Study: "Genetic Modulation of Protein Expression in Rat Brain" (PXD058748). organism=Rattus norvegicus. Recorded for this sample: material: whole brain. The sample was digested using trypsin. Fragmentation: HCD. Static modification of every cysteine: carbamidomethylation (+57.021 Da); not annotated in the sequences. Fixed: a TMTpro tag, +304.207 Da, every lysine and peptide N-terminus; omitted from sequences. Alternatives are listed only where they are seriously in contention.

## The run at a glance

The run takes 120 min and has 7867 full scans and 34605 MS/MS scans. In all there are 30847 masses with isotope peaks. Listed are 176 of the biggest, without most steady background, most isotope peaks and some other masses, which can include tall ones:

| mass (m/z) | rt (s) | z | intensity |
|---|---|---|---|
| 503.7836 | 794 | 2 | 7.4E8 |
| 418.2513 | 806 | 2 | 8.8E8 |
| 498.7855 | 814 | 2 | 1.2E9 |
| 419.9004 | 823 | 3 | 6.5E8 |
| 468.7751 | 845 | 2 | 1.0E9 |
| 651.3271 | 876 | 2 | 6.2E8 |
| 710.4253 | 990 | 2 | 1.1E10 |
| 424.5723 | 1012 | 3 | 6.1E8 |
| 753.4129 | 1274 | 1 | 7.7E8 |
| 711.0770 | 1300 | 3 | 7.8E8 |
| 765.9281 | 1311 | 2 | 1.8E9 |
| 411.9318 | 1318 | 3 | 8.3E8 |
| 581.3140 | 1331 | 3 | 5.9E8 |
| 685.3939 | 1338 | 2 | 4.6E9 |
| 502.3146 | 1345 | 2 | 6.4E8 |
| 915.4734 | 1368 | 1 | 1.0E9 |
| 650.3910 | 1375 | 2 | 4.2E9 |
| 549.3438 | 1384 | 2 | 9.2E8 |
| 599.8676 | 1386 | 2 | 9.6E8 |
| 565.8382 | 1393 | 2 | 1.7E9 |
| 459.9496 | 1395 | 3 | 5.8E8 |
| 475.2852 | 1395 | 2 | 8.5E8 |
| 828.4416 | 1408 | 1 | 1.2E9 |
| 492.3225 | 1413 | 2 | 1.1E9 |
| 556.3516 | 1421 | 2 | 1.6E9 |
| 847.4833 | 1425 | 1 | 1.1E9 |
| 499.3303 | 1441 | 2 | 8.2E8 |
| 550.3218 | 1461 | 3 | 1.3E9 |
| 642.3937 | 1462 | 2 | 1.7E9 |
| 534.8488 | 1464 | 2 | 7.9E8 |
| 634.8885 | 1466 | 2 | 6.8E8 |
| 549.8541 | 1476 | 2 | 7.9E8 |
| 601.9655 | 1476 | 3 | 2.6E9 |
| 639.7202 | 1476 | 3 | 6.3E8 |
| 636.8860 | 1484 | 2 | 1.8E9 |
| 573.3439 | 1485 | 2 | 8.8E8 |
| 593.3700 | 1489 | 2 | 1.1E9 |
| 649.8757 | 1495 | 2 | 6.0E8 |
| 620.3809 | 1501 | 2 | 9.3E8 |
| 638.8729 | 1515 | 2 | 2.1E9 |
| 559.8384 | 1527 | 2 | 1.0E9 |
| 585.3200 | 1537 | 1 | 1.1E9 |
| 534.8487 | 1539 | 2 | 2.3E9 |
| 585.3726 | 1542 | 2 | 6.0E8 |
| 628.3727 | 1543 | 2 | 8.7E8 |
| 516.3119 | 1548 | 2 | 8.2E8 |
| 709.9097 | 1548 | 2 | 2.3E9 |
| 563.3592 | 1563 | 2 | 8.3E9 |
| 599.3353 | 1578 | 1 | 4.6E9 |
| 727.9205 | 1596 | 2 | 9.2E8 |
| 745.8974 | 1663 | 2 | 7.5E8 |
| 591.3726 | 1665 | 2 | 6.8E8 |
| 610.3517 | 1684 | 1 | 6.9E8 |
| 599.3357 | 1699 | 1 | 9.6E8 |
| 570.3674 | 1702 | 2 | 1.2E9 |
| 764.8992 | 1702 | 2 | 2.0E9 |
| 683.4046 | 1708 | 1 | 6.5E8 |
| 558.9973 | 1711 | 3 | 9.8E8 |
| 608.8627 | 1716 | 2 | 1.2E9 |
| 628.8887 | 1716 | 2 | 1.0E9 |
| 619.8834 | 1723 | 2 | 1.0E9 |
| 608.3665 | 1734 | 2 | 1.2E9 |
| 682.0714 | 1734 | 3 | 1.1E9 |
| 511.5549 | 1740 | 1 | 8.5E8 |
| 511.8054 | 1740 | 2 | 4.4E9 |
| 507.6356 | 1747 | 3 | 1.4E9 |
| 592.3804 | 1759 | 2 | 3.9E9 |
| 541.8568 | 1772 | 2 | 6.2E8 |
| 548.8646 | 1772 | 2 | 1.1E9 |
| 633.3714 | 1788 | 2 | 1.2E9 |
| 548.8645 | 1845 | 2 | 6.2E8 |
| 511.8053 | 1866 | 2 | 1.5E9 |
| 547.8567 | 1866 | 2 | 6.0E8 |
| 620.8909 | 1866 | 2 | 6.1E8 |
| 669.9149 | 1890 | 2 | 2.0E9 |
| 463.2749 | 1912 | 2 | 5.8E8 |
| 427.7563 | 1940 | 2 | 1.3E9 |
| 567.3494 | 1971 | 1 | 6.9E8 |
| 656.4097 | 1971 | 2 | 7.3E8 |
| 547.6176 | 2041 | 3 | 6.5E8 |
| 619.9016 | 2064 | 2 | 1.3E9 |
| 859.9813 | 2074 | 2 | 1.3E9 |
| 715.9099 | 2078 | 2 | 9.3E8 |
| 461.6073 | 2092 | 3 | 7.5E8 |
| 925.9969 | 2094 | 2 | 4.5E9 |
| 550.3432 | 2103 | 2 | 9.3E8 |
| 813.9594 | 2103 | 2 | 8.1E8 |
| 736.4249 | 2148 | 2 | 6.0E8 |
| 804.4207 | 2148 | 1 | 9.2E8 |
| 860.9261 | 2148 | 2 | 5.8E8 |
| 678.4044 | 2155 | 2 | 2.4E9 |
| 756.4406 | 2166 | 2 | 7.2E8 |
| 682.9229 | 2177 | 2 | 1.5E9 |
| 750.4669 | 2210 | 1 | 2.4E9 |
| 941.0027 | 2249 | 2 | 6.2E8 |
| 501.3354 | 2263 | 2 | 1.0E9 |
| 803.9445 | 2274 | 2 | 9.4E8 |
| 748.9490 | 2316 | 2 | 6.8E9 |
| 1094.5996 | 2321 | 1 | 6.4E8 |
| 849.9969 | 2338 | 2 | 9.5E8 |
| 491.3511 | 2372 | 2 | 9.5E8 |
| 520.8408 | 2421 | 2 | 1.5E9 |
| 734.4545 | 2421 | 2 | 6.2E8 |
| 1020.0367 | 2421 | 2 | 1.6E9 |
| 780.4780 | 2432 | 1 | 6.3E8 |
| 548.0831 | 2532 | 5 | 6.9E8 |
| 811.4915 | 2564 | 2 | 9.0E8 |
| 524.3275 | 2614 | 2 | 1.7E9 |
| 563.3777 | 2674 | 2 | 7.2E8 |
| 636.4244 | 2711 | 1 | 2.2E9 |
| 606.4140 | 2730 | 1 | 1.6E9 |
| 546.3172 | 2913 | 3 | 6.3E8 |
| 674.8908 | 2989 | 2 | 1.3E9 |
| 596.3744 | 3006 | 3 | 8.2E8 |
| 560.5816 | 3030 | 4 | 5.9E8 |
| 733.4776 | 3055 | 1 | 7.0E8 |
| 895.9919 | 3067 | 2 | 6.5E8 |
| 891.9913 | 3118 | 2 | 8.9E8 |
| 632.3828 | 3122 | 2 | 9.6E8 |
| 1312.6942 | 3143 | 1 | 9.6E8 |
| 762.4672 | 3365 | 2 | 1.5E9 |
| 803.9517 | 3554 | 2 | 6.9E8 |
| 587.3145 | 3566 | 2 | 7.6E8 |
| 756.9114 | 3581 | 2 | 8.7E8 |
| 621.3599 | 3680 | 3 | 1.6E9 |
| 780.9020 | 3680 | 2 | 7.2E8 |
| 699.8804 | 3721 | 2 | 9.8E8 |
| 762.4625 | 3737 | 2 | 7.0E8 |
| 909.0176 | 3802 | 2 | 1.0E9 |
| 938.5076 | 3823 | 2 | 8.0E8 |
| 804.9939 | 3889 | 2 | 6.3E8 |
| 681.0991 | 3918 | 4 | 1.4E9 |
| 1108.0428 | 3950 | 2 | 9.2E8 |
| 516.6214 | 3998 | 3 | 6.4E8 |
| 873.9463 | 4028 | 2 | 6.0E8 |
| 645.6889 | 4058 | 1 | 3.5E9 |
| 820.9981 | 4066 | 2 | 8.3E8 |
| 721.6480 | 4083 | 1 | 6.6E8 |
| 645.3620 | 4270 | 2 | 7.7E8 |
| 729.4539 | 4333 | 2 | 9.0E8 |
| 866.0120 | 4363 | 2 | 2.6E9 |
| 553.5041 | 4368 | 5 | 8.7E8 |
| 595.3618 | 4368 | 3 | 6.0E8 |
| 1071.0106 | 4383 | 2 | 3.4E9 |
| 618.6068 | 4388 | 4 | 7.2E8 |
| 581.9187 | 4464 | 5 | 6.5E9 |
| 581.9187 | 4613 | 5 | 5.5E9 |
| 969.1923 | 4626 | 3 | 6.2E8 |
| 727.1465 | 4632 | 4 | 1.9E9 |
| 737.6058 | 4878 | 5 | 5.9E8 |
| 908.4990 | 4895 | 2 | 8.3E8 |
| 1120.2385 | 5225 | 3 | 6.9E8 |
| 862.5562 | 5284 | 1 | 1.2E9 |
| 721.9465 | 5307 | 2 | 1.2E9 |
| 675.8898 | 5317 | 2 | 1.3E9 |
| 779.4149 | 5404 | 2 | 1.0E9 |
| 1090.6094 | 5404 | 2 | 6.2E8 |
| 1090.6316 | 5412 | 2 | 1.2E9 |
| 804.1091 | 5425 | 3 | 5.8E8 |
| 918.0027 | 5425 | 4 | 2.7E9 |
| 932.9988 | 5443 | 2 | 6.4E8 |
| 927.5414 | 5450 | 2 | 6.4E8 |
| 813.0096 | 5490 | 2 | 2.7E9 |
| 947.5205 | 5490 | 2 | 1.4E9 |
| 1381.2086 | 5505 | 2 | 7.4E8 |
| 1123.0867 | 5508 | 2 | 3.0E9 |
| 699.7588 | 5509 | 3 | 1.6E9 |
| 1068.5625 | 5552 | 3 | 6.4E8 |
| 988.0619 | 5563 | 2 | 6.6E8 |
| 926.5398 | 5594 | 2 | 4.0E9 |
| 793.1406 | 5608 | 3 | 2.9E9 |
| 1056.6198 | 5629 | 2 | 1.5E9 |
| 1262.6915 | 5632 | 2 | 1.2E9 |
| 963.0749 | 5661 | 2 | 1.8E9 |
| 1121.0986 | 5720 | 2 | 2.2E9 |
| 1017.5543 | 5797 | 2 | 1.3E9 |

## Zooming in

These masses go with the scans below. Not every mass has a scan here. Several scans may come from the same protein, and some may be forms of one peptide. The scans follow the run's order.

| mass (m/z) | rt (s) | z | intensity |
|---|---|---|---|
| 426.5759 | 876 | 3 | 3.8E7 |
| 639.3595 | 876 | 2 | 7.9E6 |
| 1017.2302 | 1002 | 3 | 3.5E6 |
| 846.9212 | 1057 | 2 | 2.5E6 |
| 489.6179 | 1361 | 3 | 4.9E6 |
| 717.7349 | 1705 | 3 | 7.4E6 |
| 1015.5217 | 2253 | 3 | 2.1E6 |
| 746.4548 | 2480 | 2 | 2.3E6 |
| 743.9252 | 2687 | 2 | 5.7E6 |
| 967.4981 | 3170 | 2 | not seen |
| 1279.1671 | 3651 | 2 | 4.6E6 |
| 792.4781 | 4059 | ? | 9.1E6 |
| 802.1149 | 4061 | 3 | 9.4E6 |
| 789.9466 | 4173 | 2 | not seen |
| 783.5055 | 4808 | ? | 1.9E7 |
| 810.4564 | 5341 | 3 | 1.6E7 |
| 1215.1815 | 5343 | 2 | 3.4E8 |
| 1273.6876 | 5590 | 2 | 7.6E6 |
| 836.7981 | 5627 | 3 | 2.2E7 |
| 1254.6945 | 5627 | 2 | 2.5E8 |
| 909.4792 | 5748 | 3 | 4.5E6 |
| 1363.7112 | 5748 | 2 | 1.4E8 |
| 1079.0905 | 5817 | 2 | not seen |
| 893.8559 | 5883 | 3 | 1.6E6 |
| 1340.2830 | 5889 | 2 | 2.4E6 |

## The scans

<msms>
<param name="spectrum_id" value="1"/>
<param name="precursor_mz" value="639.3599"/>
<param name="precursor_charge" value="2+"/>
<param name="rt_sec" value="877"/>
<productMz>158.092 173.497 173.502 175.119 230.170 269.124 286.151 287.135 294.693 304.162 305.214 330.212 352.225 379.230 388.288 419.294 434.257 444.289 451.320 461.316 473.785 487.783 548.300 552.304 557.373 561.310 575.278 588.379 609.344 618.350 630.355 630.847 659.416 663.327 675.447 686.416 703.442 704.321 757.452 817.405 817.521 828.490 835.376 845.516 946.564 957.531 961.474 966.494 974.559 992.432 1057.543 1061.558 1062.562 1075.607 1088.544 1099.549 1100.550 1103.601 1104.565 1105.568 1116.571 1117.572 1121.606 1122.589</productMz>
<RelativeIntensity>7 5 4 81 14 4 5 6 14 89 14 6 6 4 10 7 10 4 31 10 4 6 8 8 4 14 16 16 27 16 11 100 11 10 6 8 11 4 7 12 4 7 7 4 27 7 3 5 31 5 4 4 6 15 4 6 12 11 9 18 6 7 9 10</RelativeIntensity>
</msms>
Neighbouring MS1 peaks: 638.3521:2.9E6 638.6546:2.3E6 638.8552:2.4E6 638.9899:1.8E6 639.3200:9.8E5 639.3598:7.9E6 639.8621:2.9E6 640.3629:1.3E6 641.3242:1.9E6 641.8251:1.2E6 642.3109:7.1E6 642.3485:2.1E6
Best candidate: RLEAAEER
Posterior probability: 95%
Other possibilities: -
Protein: Stathmin-3 (Stmn3, Q9JHU6)
Peak annotations:
mz,ion
158.092,y1-NH3
175.119,y1
286.151,y2-H2O
287.135,y2-NH3
304.162,y2
305.214,intact tag
379.230,b4-NH3^2
461.316,b1
487.783,b6^2
552.304,b7^2
557.373,b2-NH3
575.278,y5
630.355,precursor-H2O^2
630.847,precursor-NH3^2
675.447,a3
686.416,b3-NH3
703.442,b3
704.321,y6
757.452,b4-NH3
817.405,y7
817.521,a5
828.490,b5-NH3
845.516,b5
946.564,a6
957.531,b6-NH3
974.559,b6
1075.607,a7
1103.601,b7

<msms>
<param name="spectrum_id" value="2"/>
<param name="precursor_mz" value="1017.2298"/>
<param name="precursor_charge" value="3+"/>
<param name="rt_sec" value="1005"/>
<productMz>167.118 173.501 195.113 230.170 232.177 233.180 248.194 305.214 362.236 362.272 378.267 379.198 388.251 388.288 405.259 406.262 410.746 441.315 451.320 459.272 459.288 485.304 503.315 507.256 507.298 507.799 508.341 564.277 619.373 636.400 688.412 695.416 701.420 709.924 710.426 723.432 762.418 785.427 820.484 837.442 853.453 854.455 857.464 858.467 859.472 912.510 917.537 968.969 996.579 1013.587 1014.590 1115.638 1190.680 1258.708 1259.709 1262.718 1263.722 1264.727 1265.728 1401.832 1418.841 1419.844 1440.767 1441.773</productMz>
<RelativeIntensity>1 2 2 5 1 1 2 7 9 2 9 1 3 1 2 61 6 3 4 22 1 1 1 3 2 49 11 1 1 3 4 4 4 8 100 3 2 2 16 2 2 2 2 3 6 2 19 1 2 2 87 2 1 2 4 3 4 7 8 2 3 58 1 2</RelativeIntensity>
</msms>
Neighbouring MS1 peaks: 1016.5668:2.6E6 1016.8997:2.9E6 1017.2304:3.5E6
Best candidate: GQLINSPTFNAPAALFGEAAPQVK
Posterior probability: 90%
Other possibilities: -
Protein: Coiled-coil domain containing 120 (Ccdc120, D3ZAB5)
Peak annotations:
mz,ion
305.214,intact tag
362.236,b1
388.251,y4^2
451.320,y1
459.288,y6^2
917.537,b6
996.579,b7-H2O
1014.590,b7
1115.638,b8

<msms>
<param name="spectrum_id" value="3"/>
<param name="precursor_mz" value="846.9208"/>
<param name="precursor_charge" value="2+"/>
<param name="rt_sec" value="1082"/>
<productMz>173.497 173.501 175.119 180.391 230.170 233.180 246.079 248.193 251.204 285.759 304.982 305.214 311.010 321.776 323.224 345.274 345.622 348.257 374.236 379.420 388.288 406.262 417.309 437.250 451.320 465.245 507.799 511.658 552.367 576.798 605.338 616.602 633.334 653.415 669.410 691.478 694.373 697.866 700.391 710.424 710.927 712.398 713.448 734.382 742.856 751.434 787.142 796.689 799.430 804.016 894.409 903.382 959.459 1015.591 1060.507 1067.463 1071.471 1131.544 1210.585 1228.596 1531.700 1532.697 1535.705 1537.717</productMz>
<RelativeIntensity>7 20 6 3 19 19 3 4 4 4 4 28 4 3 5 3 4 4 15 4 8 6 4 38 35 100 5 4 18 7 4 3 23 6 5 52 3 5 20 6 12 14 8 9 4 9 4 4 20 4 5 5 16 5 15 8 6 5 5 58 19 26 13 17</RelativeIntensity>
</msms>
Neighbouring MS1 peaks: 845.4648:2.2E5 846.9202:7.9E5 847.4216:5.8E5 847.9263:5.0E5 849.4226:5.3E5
Best candidate: CPATCSCTK
Posterior probability: 99%
Other possibilities: -
Protein: Leucine-rich repeat LGI family, member 2 (Lgi2, B5DF14)
Peak annotations:
mz,ion
305.214,intact tag
437.250,a1
451.320,y1
465.245,b1
552.367,y2
605.338,a3
633.334,b3
712.398,y3
734.382,b4
799.430,y4
894.409,b5
959.459,y5
1060.507,y6
1131.544,y7
1210.585,y8-H2O
1228.596,y8

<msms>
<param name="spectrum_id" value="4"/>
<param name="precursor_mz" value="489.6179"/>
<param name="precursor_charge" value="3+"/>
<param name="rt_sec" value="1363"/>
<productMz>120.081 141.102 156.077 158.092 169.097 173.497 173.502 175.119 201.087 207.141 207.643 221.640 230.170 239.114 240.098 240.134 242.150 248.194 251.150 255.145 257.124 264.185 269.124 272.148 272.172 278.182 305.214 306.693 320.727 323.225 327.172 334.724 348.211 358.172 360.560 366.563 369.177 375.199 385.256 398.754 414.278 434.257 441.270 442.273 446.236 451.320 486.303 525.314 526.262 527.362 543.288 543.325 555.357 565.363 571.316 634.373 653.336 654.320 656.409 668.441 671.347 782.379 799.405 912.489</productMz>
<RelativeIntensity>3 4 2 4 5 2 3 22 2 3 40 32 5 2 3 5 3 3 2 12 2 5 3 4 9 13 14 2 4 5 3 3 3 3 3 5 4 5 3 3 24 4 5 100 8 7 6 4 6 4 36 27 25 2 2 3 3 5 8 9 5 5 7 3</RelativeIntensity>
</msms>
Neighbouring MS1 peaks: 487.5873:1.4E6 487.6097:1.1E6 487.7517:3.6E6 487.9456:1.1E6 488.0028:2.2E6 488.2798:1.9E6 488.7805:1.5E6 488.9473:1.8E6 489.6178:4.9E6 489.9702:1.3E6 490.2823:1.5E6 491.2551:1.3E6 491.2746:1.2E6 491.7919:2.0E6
Best candidate: HLLQQPAAER
Posterior probability: 99%
Other possibilities: -
Protein: Adhesion G protein-coupled receptor L3 (Adgrl3, Q9Z173)
Peak annotations:
mz,ion
141.102,internal PA-CO
158.092,y1-NH3
169.097,internal PA
175.119,y1
201.087,internal AE
221.640,b1^2
240.134,internal PAA
242.150,internal LQ
257.124,internal QQ
272.148,y5^2
278.182,b2^2
305.214,intact tag
327.172,y6-H2O^2
334.724,b3^2
358.172,y3-NH3
369.177,internal PAAE
375.199,y3
398.754,b4^2
414.278,a1
442.273,b1
446.236,y4
526.262,y5-NH3
527.362,a2
543.288,y5
555.357,b2
653.336,y6-H2O
654.320,y6-NH3
668.441,b3
671.347,y6
782.379,y7-NH3
799.405,y7
912.489,y8

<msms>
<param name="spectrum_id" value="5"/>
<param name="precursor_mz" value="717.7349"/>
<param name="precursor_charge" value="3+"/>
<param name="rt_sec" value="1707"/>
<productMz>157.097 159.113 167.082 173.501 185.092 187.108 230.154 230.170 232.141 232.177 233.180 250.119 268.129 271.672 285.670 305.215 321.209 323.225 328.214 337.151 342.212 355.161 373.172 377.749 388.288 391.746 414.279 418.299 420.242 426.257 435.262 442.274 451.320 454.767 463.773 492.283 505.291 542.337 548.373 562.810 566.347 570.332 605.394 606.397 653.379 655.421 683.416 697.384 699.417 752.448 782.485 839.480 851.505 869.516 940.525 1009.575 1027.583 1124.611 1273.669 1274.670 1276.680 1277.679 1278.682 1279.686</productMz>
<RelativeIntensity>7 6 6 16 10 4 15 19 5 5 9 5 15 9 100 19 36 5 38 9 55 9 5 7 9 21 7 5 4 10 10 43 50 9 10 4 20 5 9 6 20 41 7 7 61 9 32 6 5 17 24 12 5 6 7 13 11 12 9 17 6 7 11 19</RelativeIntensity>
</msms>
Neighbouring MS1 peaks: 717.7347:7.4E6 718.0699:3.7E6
Best candidate: HQIVSGTPSTSVSDK
Posterior probability: 99%
Other possibilities: -
Protein: Anillin, actin binding protein (Anln, A0A8I6AE50)
Peak annotations:
mz,ion
157.097,internal PS-CO
159.113,internal VS-CO
167.082,internal PS-H2O
185.092,internal PS
187.108,internal VS
285.670,b2^2
305.215,intact tag
342.212,b3^2
373.172,internal PSTS
391.746,b4^2
414.279,a1
420.242,y5^2
426.257,b5-H2O^2
435.262,b5^2
442.274,b1
451.320,y1
454.767,b6-H2O^2
463.773,b6^2
505.291,b7-H2O^2
542.337,a2
562.810,y8^2
566.347,y2
570.332,b2
653.379,y3
655.421,a3
683.416,b3
752.448,y4
782.485,b4
839.480,y5
851.505,b5-H2O
869.516,b5
940.525,y6
1009.575,b7-H2O
1027.583,b7
1124.611,y8

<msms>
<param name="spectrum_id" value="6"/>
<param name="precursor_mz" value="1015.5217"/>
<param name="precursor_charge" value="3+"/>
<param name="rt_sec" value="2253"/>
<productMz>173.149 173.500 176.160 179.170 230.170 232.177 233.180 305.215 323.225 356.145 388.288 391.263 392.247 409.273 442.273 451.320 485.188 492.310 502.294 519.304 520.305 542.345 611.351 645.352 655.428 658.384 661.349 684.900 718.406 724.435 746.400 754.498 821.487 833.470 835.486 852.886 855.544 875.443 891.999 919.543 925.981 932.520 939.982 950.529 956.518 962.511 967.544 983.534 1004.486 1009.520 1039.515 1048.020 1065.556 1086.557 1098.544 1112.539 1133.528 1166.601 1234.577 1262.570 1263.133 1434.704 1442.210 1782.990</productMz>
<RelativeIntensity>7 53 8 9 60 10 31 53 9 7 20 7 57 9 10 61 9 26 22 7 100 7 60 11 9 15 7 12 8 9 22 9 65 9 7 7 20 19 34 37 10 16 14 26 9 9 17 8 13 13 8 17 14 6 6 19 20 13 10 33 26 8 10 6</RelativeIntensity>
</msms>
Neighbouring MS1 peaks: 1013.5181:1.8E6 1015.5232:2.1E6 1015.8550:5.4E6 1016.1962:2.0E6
Best candidate: SQPEEEEEPSKTDEPICK
Posterior probability: 99%
Other possibilities: -
Protein: Calcium-independent phospholipase A2-gamma (Pnpla8, D3ZRC4)
Peak annotations:
mz,ion
305.215,intact tag
356.145,internal PEE
392.247,b1
451.320,y1
485.188,internal PEEE
492.310,a2
502.294,b2-H2O
520.305,b2
611.351,y2
718.406,a4
724.435,y3
746.400,b4
821.487,y4
833.470,internal PSKTD
875.443,b5
891.999,y10^2
932.520,y5-H2O
939.982,b11^2
950.529,y5
956.518,y11^2
962.511,internal PSKTDE
1004.486,b6
1009.520,precursor-H2O^3
1039.515,b13-NH3^2
1048.020,b13^2
1065.556,y6
1112.539,b14^2
1133.528,b7
1166.601,y7
1234.577,a8
1262.570,b8
1263.133,y16^2
1782.990,y10

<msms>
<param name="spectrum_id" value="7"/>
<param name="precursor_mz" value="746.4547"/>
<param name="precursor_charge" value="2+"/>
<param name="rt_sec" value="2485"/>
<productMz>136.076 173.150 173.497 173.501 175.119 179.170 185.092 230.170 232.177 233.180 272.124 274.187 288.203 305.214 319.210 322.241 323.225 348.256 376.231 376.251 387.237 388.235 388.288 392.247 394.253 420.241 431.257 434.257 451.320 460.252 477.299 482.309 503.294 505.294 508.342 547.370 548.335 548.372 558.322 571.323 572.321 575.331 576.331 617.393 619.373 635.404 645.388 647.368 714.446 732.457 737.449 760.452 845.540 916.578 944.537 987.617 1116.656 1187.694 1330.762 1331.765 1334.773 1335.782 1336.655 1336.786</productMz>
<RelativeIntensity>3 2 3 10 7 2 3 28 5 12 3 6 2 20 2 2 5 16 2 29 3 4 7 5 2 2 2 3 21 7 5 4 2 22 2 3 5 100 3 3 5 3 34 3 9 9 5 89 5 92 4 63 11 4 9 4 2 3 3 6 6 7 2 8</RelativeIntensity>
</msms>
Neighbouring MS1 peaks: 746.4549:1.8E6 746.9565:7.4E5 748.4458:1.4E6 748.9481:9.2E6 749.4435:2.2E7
Best candidate: AEAALPSPK
Posterior probability: 99%
Other possibilities: -
Protein: AHNAK nucleoprotein (Ahnak, A0ABK0LFP9)
Peak annotations:
mz,ion
185.092,internal PS
272.124,internal EAA
305.214,intact tag
348.256,a1
376.251,b1
451.320,y1
477.299,a2
505.294,b2
548.335,a3
548.372,y2
558.322,b3-H2O
576.331,b3
617.393,y3-H2O
619.373,a4
635.404,y3
647.368,b4
714.446,y4-H2O
732.457,y4
737.449,precursor-H2O^2
760.452,b5
845.540,y5
916.578,y6
944.537,b7
987.617,y7
1116.656,y8

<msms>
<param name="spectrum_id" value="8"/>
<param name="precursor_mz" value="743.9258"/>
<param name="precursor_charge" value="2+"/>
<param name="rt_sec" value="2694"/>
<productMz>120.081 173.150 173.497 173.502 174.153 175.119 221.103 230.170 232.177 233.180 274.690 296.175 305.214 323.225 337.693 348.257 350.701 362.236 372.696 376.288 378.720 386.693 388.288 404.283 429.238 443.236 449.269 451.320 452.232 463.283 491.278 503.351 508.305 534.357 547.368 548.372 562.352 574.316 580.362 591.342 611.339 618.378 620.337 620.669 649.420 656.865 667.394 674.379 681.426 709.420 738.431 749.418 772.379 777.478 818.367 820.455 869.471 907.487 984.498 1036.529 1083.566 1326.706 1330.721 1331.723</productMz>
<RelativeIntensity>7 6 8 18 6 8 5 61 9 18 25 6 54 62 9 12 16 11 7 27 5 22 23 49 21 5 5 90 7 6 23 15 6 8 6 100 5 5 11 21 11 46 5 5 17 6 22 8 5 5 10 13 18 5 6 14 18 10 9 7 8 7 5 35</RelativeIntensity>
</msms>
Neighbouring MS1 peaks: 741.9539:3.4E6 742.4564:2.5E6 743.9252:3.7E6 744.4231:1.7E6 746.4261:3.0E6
Best candidate: VVDMASEK
Posterior probability: 99%
Other possibilities: -
Protein: SAP domain-containing ribonucleoprotein (Sarnp, Q498U4)
Peak annotations:
mz,ion
305.214,intact tag
376.288,a1
404.283,b1
451.320,y1
503.351,b2
562.352,y2-H2O
580.362,y2
618.378,b3
667.394,y3
738.431,y4
749.418,b4
820.455,b5
869.471,y5
907.487,b6
984.498,y6
1036.529,b7
1083.566,y7

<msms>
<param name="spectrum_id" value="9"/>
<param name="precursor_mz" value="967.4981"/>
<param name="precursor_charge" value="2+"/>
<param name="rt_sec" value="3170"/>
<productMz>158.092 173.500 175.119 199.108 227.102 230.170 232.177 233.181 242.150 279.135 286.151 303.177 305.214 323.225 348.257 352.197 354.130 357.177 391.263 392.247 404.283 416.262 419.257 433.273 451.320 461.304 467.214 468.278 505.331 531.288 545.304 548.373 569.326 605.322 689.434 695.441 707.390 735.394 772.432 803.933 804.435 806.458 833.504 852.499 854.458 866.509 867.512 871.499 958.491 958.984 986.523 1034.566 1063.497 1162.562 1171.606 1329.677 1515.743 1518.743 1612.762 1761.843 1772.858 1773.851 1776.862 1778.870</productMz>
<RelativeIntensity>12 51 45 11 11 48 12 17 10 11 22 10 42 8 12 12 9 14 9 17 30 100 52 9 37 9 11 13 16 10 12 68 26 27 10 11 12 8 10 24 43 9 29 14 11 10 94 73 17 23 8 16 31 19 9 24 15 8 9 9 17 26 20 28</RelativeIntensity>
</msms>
Best candidate: NGEGTGQDVLQDLQR
Posterior probability: 99%
Other possibilities: -
Protein: Ankyrin repeat- and BTB/POZ domain-containing protein 3 (Abtb3, D4AC89)
Peak annotations:
mz,ion
158.092,y1-NH3
175.119,y1
286.151,y2-NH3
303.177,y2
305.214,intact tag
357.177,internal LQD
391.263,a1
416.262,y3
419.257,b1
531.288,y4
605.322,b3
772.432,y6
871.499,y7
958.491,precursor-H2O^2
958.984,precursor-NH3^2
986.523,y8
1063.497,b8
1162.562,b9
1171.606,y10
1329.677,y12
1515.743,y14
1518.743,b12

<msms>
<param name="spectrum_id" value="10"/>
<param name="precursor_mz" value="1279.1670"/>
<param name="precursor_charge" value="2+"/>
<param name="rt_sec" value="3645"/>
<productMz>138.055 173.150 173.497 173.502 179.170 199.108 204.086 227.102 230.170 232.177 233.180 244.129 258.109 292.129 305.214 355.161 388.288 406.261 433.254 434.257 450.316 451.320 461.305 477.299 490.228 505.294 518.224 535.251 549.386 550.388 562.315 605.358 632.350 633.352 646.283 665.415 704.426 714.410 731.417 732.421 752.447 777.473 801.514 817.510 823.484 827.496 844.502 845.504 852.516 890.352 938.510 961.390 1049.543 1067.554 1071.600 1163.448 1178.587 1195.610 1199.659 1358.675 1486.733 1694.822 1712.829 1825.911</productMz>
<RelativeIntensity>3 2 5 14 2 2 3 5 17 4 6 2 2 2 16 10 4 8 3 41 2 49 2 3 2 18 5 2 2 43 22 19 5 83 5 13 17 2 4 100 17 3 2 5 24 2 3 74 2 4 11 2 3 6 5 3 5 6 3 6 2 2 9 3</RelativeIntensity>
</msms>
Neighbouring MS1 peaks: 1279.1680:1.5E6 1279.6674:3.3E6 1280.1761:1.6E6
Best candidate: EAGAVLPEQYQEDASDVK
Posterior probability: 99%
Other possibilities: -
Protein: Suppressor of IKBKE 1 (Sike1, Q5FWT9)
Peak annotations:
mz,ion
199.108,internal PE-CO
227.102,internal PE
258.109,internal EQ
292.129,internal QY
305.214,intact tag
355.161,internal PEQ
406.261,a1
434.257,b1
451.320,y1
477.299,a2
505.294,b2
518.224,internal PEQY
550.388,y2
562.315,b3
605.358,a4
633.352,b4
646.283,internal PEQYQ
665.415,y3
704.426,a5
714.410,b5-H2O
732.421,b5
752.447,y4
817.510,a6
823.484,y5
827.496,b6-H2O
845.504,b6
938.510,y6
1049.543,y7-H2O
1067.554,y7
1071.600,b8
1178.587,y8-NH3
1195.610,y8
1199.659,b9
1358.675,y9
1486.733,y10
1694.822,y12-H2O
1712.829,y12
1825.911,y13

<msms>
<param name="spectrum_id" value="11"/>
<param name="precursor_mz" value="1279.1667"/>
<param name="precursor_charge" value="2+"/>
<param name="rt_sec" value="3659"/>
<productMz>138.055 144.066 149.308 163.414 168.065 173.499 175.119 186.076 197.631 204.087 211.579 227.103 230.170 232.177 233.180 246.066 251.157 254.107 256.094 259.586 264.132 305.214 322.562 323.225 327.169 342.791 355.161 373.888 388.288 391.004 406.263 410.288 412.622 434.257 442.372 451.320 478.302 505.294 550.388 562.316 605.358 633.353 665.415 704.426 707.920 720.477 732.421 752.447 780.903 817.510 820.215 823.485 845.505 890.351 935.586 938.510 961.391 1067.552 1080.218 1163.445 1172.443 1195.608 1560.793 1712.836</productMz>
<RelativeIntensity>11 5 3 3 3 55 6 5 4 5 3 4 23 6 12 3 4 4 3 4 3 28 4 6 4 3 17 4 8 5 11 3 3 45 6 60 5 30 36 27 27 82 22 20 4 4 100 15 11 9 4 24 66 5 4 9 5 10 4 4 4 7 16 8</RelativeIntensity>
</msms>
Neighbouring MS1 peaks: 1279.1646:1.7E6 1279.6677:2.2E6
Same precursor as scan 10 and at about the same time. Recurring here: that scan's y2, y3, y4, y5, y6, y7, y8 and y12.
Best candidate: EAGAVLPEQYQEDASDVK
Posterior probability: 99%
Other possibilities: -
Protein: Suppressor of IKBKE 1 (Sike1, Q5FWT9)
Peak annotations:
mz,ion
227.103,internal PE
305.214,intact tag
355.161,internal PEQ
406.263,a1
434.257,b1
451.320,y1
505.294,b2
550.388,y2
562.316,b3
605.358,a4
633.353,b4
665.415,y3
704.426,a5
732.421,b5
752.447,y4
817.510,a6
823.485,y5
845.505,b6
938.510,y6
1067.552,y7
1195.608,y8
1712.836,y12

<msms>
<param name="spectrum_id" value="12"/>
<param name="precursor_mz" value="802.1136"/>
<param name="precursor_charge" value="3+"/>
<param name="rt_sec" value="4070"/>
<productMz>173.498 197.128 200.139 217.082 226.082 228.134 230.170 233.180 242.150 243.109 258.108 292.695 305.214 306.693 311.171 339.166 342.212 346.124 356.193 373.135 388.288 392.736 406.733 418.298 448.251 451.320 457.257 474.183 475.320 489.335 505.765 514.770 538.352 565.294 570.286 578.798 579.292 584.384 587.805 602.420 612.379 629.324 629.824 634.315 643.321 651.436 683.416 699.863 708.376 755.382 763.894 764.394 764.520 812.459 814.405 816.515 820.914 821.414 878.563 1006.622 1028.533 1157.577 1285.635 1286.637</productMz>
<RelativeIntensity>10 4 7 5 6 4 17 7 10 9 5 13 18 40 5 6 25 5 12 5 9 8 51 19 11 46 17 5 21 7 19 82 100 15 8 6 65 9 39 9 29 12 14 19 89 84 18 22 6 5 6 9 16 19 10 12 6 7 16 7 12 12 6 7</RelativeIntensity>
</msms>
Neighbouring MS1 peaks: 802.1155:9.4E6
Best candidate: LGHAETDEQLQNIISK
Posterior probability: 99%
Other possibilities: -
Protein: Ecm29 proteasome adaptor and scaffold (Ecpas, A0A8I6A123)
Peak annotations:
mz,ion
200.139,internal NI-CO
217.082,internal TD
228.134,internal NI
242.150,internal QL
243.109,internal QN
258.108,internal EQ
305.214,intact tag
306.693,b3^2
342.212,b4^2
346.124,internal ETD
356.193,internal LQN
373.135,internal DEQ
406.733,b5^2
418.298,b1
448.251,b6-H2O^2
451.320,y1
457.257,b6^2
474.183,internal TDEQ
475.320,b2
505.765,b7-H2O^2
514.770,b7^2
538.352,y2
570.286,b8-H2O^2
579.292,b8^2
584.384,a3
612.379,b3
634.315,b9-H2O^2
643.321,b9^2
651.436,y3
683.416,b4
699.863,b10^2
755.382,b11-NH3^2
763.894,b11^2
764.394,b11^2+i
764.520,y4
812.459,b5
820.914,b12^2
821.414,b12^2+i
878.563,y5
1006.622,y6
1028.533,b7
1157.577,b8
1285.635,b9
1286.637,b9+i

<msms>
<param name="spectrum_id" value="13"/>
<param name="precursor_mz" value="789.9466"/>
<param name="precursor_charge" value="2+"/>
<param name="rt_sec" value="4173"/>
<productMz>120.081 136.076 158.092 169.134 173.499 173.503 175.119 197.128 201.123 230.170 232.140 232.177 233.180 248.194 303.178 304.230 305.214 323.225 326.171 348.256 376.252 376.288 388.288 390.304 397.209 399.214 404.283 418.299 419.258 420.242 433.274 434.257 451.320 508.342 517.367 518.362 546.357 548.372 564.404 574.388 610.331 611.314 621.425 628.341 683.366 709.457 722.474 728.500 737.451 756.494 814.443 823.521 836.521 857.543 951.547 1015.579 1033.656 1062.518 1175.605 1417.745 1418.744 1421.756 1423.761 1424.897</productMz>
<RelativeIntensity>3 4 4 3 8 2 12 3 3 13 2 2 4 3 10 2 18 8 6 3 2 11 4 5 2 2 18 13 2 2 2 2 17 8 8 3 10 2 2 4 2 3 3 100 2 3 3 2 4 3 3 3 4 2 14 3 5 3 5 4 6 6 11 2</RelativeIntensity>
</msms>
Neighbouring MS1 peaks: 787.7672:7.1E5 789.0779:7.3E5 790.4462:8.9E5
Best candidate: VLGYVDPVEAGR
Posterior probability: 99%
Other possibilities: -
Protein: Protein adenylyltransferase FICD (Ficd, Q6AY47)
Peak annotations:
mz,ion
136.076,imm. Y
158.092,y1-NH3
169.134,internal PV-CO
175.119,y1
197.128,internal PV
232.140,y2
303.178,y3
305.214,intact tag
326.171,internal PVE
376.288,a1
397.209,internal PVEA
404.283,b1
517.367,b2
574.388,b3
610.331,y6-H2O
611.314,y6-NH3
628.341,y6
709.457,a4
737.451,b4
836.521,b5
951.547,b6
1062.518,y10
1175.605,y11

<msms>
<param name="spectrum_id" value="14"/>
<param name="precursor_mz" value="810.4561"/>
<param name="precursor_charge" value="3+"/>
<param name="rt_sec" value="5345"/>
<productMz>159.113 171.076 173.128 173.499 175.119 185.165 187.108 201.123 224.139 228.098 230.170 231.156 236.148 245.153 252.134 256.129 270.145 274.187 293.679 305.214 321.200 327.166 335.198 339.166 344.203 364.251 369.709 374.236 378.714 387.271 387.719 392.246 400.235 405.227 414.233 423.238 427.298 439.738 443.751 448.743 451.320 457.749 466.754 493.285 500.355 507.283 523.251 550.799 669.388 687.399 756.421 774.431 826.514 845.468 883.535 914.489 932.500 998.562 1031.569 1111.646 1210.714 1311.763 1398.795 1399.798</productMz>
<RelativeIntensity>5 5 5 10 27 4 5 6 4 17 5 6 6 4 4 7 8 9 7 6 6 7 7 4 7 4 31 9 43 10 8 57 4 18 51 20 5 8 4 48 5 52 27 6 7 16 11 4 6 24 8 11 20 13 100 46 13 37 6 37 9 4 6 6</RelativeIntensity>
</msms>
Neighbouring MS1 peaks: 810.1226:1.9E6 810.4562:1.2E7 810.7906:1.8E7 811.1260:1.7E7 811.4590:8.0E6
Best candidate: SPPTSASVSTVIDGPTQILVR
Posterior probability: 99%
Other possibilities: -
Protein: Tenascin-R (Tnr, F1LQ63)
Peak annotations:
mz,ion
159.113,internal SV-CO
173.128,internal TV-CO
175.119,y1
187.108,internal SV
201.123,internal TV
256.129,internal GPT
274.187,y2
305.214,intact tag
327.166,internal PTQ
364.251,a1
387.271,y3
392.246,b1
500.355,y4
669.388,b4-H2O
687.399,b4
756.421,b5-H2O
774.431,b5
826.514,y7
845.468,b6
883.535,y8
914.489,b7-H2O
932.500,b7
998.562,y9
1031.569,b8
1111.646,y10
1210.714,y11
1311.763,y12
1398.795,y13
1399.798,y13+i

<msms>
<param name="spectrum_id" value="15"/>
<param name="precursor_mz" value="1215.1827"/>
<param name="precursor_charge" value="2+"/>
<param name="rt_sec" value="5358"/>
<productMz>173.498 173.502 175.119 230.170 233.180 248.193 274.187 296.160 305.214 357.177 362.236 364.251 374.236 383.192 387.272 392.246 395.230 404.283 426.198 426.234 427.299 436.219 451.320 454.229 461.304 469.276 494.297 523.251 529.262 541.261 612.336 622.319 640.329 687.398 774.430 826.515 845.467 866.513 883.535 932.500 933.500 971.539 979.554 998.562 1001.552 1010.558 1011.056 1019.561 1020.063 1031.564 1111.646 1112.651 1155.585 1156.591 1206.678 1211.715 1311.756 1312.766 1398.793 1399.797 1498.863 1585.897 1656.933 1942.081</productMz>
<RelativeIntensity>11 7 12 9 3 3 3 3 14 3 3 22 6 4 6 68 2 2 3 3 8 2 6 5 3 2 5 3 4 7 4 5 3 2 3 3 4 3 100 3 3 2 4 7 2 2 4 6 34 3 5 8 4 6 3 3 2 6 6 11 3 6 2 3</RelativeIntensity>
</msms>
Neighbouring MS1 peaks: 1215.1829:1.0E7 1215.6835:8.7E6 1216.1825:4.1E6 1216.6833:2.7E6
The same neutral mass as scan 14, in a different charge state and at about the same time. The peaks in common include that scan's y2, y3, y7, y8, y9, y10, y12 and y13.
Best candidate: SPPTSASVSTVIDGPTQILVR
Posterior probability: 99%
Other possibilities: -
Protein: Tenascin-R (Tnr, F1LQ63)
Peak annotations:
mz,ion
175.119,y1
274.187,y2
296.160,internal PPT
305.214,intact tag
357.177,internal PTSA
364.251,a1
383.192,internal PPTS
387.272,y3
392.246,b1
454.229,internal PPTSA
461.304,a2
541.261,internal PPTSAS
687.398,b4
774.430,b5
826.515,y7
845.467,b6
866.513,y8-NH3
883.535,y8
932.500,b7
933.500,b7+i
998.562,y9
1010.558,y20-H2O^2
1011.056,y20-NH3^2
1019.561,y20^2
1031.564,b8
1111.646,y10
1206.678,precursor-NH3^2
1311.756,y12
1398.793,y13

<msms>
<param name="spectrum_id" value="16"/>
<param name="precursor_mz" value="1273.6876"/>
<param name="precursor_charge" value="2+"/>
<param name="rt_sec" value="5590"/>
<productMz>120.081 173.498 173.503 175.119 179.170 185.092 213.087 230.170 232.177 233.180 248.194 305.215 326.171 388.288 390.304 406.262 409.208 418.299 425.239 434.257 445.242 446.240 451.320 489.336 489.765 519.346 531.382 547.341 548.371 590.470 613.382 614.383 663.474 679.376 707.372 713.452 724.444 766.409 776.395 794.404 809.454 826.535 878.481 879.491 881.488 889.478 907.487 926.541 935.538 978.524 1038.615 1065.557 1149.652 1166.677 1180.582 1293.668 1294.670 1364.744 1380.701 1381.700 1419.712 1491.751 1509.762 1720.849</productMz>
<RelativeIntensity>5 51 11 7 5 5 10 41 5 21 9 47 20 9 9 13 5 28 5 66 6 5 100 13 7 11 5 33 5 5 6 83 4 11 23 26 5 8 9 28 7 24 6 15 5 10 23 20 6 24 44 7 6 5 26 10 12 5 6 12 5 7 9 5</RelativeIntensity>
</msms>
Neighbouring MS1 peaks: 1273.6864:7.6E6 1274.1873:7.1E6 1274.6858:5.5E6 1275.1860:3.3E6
Best candidate: ELCSLASDLSQPDLVYK
Posterior probability: 99%
Other possibilities: -
Protein: Ecm29 proteasome adaptor and scaffold (Ecpas, A0A8I6A123)
Peak annotations:
mz,ion
185.092,internal PD-CO
213.087,internal PD
305.215,intact tag
326.171,internal PDL
406.262,a1
425.239,internal PDLV
434.257,b1
451.320,y1
519.346,a2
547.341,b2
614.383,y2
679.376,a3
707.372,b3
713.452,y3
766.409,a4
776.395,b4-H2O
794.404,b4
826.535,y4
879.491,a5
889.478,b5-H2O
907.487,b5
978.524,b6
1038.615,y6
1065.557,b7
1149.652,y7-NH3
1166.677,y7
1180.582,b8
1293.668,b9
1294.670,b9+i
1380.701,b10
1720.849,b13

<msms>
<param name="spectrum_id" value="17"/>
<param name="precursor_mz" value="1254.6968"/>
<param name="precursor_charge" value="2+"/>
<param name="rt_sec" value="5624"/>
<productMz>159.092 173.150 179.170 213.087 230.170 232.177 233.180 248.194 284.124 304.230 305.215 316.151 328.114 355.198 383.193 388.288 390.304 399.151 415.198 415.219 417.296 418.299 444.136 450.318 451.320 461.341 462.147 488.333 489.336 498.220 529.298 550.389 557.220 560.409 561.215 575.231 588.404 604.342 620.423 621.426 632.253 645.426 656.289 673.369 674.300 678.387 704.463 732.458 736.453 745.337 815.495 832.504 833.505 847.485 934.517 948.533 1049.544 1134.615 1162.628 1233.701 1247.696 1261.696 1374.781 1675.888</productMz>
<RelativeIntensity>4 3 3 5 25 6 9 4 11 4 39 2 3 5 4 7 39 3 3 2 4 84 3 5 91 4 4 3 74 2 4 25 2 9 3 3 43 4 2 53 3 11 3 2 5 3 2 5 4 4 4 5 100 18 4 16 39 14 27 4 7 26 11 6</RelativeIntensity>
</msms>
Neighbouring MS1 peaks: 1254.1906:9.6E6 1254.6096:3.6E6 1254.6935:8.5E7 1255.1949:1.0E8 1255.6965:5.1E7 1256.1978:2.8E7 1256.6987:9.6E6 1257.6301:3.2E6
Best candidate: IAVGSDSDLVIWDPDAVK
Posterior probability: 99%
Other possibilities: -
Protein: Dihydropyrimidinase-related protein 3 (Dpysl3, Q62952)
Peak annotations:
mz,ion
159.092,imm. W
213.087,internal DP
284.124,internal PDA
305.215,intact tag
316.151,internal SDL
328.114,internal DPD
383.193,internal PDAV
390.304,a1
399.151,internal DPDA
415.198,internal IWD
415.219,internal SDLV
418.299,b1
451.320,y1
461.341,a2
489.336,b2
550.389,y2
560.409,a3
588.404,b3
621.426,y3
645.426,b4
704.463,a5
732.458,b5
736.453,y4
815.495,y5-H2O
833.505,y5
847.485,b6
934.517,b7
948.533,y6
1049.544,b8
1134.615,y7
1162.628,b9
1233.701,a10
1247.696,y8
1261.696,b10
1374.781,b11
1675.888,b13

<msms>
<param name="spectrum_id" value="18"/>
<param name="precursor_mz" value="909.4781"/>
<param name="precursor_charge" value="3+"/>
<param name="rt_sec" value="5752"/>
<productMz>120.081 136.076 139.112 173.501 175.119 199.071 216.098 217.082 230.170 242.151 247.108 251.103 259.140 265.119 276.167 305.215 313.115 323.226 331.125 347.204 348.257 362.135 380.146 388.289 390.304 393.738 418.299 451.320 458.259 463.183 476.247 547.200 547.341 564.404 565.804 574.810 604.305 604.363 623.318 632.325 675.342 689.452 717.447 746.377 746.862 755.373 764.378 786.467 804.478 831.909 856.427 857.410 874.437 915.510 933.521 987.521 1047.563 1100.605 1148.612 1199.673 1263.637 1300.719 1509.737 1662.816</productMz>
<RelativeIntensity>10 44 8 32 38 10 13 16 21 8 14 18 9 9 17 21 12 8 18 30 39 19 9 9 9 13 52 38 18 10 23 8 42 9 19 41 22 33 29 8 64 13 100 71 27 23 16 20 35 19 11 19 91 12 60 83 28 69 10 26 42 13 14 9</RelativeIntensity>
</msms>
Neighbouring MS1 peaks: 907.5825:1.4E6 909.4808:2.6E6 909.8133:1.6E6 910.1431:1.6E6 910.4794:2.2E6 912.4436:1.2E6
Best candidate: LEGLSENTDYTVLLQAAQEATR
Posterior probability: 99%
Other possibilities: -
Protein: Tenascin-R (Tnr, F1LQ63)
Peak annotations:
mz,ion
136.076,imm. Y
175.119,y1
199.071,internal SE-H2O
216.098,internal NT
217.082,internal SE
242.151,internal LQ
247.108,internal YT-H2O
259.140,y2-NH3
265.119,internal YT
276.167,y2
305.215,intact tag
313.115,internal SEN-H2O
331.125,internal SEN
347.204,y3
362.135,internal TDY-H2O
380.146,internal TDY
390.304,a1
418.299,b1
476.247,y4
547.341,b2
604.305,y5
604.363,b3
675.342,y6
689.452,a4
717.447,b4
746.377,y7
786.467,b5-H2O
804.478,b5
856.427,y8-H2O
857.410,y8-NH3
874.437,y8
915.510,b6-H2O
933.521,b6
987.521,y9
1047.563,b7
1100.605,y10
1148.612,b8
1199.673,y11
1263.637,b9
1300.719,y12
1509.737,b11-H2O

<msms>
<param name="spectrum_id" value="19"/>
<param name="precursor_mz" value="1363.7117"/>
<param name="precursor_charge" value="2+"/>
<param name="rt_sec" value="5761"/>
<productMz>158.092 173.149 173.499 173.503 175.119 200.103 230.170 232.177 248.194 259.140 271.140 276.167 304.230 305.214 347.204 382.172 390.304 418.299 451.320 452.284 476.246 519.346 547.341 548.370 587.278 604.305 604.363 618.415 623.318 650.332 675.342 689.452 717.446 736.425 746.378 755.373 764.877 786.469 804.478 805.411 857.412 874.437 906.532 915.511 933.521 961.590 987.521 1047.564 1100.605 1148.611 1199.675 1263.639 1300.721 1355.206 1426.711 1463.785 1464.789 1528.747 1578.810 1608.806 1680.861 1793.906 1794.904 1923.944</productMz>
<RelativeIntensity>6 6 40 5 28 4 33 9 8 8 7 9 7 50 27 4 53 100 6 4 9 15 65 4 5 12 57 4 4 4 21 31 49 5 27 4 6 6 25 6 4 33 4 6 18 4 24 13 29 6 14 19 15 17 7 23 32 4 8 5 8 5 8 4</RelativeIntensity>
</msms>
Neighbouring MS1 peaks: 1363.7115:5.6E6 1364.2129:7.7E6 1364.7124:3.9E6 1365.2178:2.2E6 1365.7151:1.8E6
The same neutral mass as scan 18, at another charge and at about the same time. Shared peaks include that scan's y5, y6, y7, y8, y9, y10, y11 and y12.
Best candidate: LEGLSENTDYTVLLQAAQEATR
Posterior probability: 99%
Other possibilities: -
Protein: Tenascin-R (Tnr, F1LQ63)
Peak annotations:
mz,ion
158.092,y1-NH3
175.119,y1
200.103,internal QA
259.140,y2-NH3
271.140,internal QAA
276.167,y2
305.214,intact tag
347.204,y3
390.304,a1
418.299,b1
476.246,y4
519.346,a2
547.341,b2
587.278,y5-NH3
604.305,y5
604.363,b3
675.342,y6
689.452,a4
717.446,b4
746.378,y7
786.469,b5-H2O
804.478,b5
857.412,y8-NH3
874.437,y8
915.511,b6-H2O
933.521,b6
987.521,y9
1047.564,b7
1100.605,y10
1148.611,b8
1199.675,y11
1263.639,b9
1300.721,y12
1355.206,precursor-NH3^2
1426.711,b10
1463.785,y13
1464.789,y13+i
1578.810,y14
1608.806,b12-H2O
1793.906,y16
1794.904,y16+i

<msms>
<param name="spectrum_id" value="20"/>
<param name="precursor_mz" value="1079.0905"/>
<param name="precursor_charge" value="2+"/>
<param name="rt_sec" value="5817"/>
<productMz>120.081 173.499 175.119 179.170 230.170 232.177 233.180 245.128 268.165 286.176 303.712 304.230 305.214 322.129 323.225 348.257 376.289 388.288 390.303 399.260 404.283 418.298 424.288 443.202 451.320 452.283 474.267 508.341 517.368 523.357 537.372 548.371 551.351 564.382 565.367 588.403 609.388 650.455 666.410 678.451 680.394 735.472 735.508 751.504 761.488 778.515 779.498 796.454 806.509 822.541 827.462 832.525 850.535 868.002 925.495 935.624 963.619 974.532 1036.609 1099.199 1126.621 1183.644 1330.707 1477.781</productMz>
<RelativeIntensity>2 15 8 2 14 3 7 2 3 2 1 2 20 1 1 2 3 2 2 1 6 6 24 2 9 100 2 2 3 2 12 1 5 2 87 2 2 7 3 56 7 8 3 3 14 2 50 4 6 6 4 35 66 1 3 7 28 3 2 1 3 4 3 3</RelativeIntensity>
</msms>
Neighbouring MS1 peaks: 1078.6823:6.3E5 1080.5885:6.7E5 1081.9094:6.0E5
Best candidate: FVEFFGPGVAQLSIADR
Posterior probability: 99%
Other possibilities: -
Protein: Cytoplasmic aconitate hydratase (Aco1, Q63270)
Peak annotations:
mz,ion
120.081,imm. F
175.119,y1
305.214,intact tag
424.288,a1
452.283,b1
474.267,y4
523.357,a2
551.351,b2
680.394,b3
827.462,b4
974.532,b5
1126.621,y11
1183.644,y12
1330.707,y13
1477.781,y14

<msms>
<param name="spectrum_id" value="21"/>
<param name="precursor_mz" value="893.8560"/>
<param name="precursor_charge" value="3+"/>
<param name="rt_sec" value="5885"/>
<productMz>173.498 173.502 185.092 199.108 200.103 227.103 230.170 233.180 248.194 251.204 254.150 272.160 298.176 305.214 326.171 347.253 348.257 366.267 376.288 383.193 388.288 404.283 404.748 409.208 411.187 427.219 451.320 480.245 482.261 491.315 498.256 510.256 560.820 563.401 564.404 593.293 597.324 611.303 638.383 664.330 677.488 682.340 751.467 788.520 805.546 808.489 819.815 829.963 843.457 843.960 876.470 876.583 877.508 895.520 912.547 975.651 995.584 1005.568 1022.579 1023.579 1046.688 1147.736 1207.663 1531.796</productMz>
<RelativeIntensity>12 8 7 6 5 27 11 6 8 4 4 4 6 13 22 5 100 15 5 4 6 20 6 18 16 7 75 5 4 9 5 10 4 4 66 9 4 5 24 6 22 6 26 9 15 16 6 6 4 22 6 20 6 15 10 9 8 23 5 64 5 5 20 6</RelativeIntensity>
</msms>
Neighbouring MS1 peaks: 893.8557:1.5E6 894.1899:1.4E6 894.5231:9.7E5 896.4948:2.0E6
Best candidate: VSFLGSQPSPEVTAVAQLLK
Posterior probability: 99%
Other possibilities: -
Protein: COMM domain-containing protein 5 (Commd5, Q9ERR2)
Peak annotations:
mz,ion
185.092,internal PS
199.108,internal PE-CO
200.103,internal AQ
227.103,internal PE
254.150,internal VTA-H2O
272.160,internal VTA
305.214,intact tag
326.171,internal PEV
376.288,a1
404.283,b1
411.187,internal PSPE
427.219,internal PEVT
451.320,y1
491.315,b2
498.256,internal PEVTA
510.256,internal PSPEV
564.404,y2
597.324,internal PEVTAV
611.303,internal PSPEVT
638.383,b3
677.488,y3
751.467,b4
788.520,y4-NH3
805.546,y4
808.489,b5
876.583,y5
877.508,b6-H2O
895.520,b6
975.651,y6
995.584,a7
1005.568,b7-H2O
1023.579,b7
1046.688,y7
1147.736,y8
1207.663,b9

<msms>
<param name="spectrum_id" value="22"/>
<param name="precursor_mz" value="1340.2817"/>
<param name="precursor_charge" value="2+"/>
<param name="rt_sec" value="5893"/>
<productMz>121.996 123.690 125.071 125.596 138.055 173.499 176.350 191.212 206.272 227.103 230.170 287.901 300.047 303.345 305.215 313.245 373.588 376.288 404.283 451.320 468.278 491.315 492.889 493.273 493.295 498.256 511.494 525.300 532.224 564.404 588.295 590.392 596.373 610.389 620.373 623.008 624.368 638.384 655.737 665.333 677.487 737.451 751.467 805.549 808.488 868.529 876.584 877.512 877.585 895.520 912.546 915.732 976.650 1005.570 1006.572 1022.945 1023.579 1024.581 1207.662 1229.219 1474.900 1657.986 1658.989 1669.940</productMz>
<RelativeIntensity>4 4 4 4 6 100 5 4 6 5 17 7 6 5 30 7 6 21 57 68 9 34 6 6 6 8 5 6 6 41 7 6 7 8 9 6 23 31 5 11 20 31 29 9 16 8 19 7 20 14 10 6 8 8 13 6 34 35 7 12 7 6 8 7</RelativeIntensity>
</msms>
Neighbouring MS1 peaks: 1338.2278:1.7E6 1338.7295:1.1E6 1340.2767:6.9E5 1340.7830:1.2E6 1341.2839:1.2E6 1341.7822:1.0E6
Same neutral mass as scan 21, at another charge and at about the same time. Shared peaks include that scan's b6, b7, b9, y1, y2, y3, y4 and y5.
Best candidate: VSFLGSQPSPEVTAVAQLLK
Posterior probability: 99%
Other possibilities: -
Protein: COMM domain-containing protein 5 (Commd5, Q9ERR2)
Peak annotations:
mz,ion
227.103,internal PE
305.215,intact tag
376.288,a1
404.283,b1
451.320,y1
491.315,b2
498.256,internal PEVTA
564.404,y2
610.389,a3
620.373,b3-H2O
638.384,b3
677.487,y3
751.467,b4
805.549,y4
808.488,b5
876.584,y5
877.512,b6-H2O
877.585,y5+i
895.520,b6
1005.570,b7-H2O
1023.579,b7
1024.581,b7+i
1207.662,b9

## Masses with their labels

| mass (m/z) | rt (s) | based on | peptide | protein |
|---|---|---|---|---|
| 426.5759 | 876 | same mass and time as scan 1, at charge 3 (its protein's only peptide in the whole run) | RLEAAEER | Stmn3 (rests on one peptide) |
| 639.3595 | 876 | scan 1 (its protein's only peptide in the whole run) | RLEAAEER | Stmn3 (rests on one peptide) |
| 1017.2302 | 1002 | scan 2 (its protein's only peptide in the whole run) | GQLINSPTFNAPAALFGEAAPQVK | Ccdc120 (rests on one peptide) |
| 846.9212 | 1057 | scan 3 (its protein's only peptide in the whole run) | CPATCSCTK | Lgi2 (rests on one peptide) |
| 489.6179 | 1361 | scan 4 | HLLQQPAAER | Adgrl3 |
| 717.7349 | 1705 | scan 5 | HQIVSGTPSTSVSDK | Anln |
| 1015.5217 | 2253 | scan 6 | SQPEEEEEPSKTDEPICK | Pnpla8 |
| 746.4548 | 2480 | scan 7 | AEAALPSPK | Ahnak |
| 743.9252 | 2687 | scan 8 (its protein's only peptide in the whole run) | VVDMASEK | Sarnp (rests on one peptide) |
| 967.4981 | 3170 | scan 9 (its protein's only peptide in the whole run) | NGEGTGQDVLQDLQR | Abtb3 (rests on one peptide) |
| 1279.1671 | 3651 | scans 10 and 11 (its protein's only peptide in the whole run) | EAGAVLPEQYQEDASDVK | Sike1 (rests on one peptide) |
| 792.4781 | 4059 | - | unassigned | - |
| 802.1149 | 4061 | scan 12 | LGHAETDEQLQNIISK | Ecpas |
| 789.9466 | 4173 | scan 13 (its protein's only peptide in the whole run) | VLGYVDPVEAGR | Ficd (rests on one peptide) |
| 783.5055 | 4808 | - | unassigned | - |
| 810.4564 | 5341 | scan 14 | SPPTSASVSTVIDGPTQILVR | Tnr |
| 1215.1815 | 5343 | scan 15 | SPPTSASVSTVIDGPTQILVR | Tnr |
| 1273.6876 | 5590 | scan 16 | ELCSLASDLSQPDLVYK | Ecpas |
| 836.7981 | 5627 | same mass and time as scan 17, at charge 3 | IAVGSDSDLVIWDPDAVK | Dpysl3 |
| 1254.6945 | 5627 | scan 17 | IAVGSDSDLVIWDPDAVK | Dpysl3 |
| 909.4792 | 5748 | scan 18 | LEGLSENTDYTVLLQAAQEATR | Tnr |
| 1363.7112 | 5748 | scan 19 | LEGLSENTDYTVLLQAAQEATR | Tnr |
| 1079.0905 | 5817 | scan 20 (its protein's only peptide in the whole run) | FVEFFGPGVAQLSIADR | Aco1 (rests on one peptide) |
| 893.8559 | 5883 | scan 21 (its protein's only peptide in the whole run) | VSFLGSQPSPEVTAVAQLLK | Commd5 (rests on one peptide) |
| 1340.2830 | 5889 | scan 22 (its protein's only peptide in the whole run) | VSFLGSQPSPEVTAVAQLLK | Commd5 (rests on one peptide) |

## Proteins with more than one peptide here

- Scans 12 and 16: 2 peptides of Ecm29 proteasome adaptor and scaffold (Ecpas, A0A8I6A123). These scans cover residues 62-77 and 1107-1123 of its 1884 residues.
- Scans 14, 15, 18 and 19: 2 peptides of Tenascin-R (Tnr, F1LQ63). These scans cover residues 493-513 and 1096-1117 of its 1358 residues.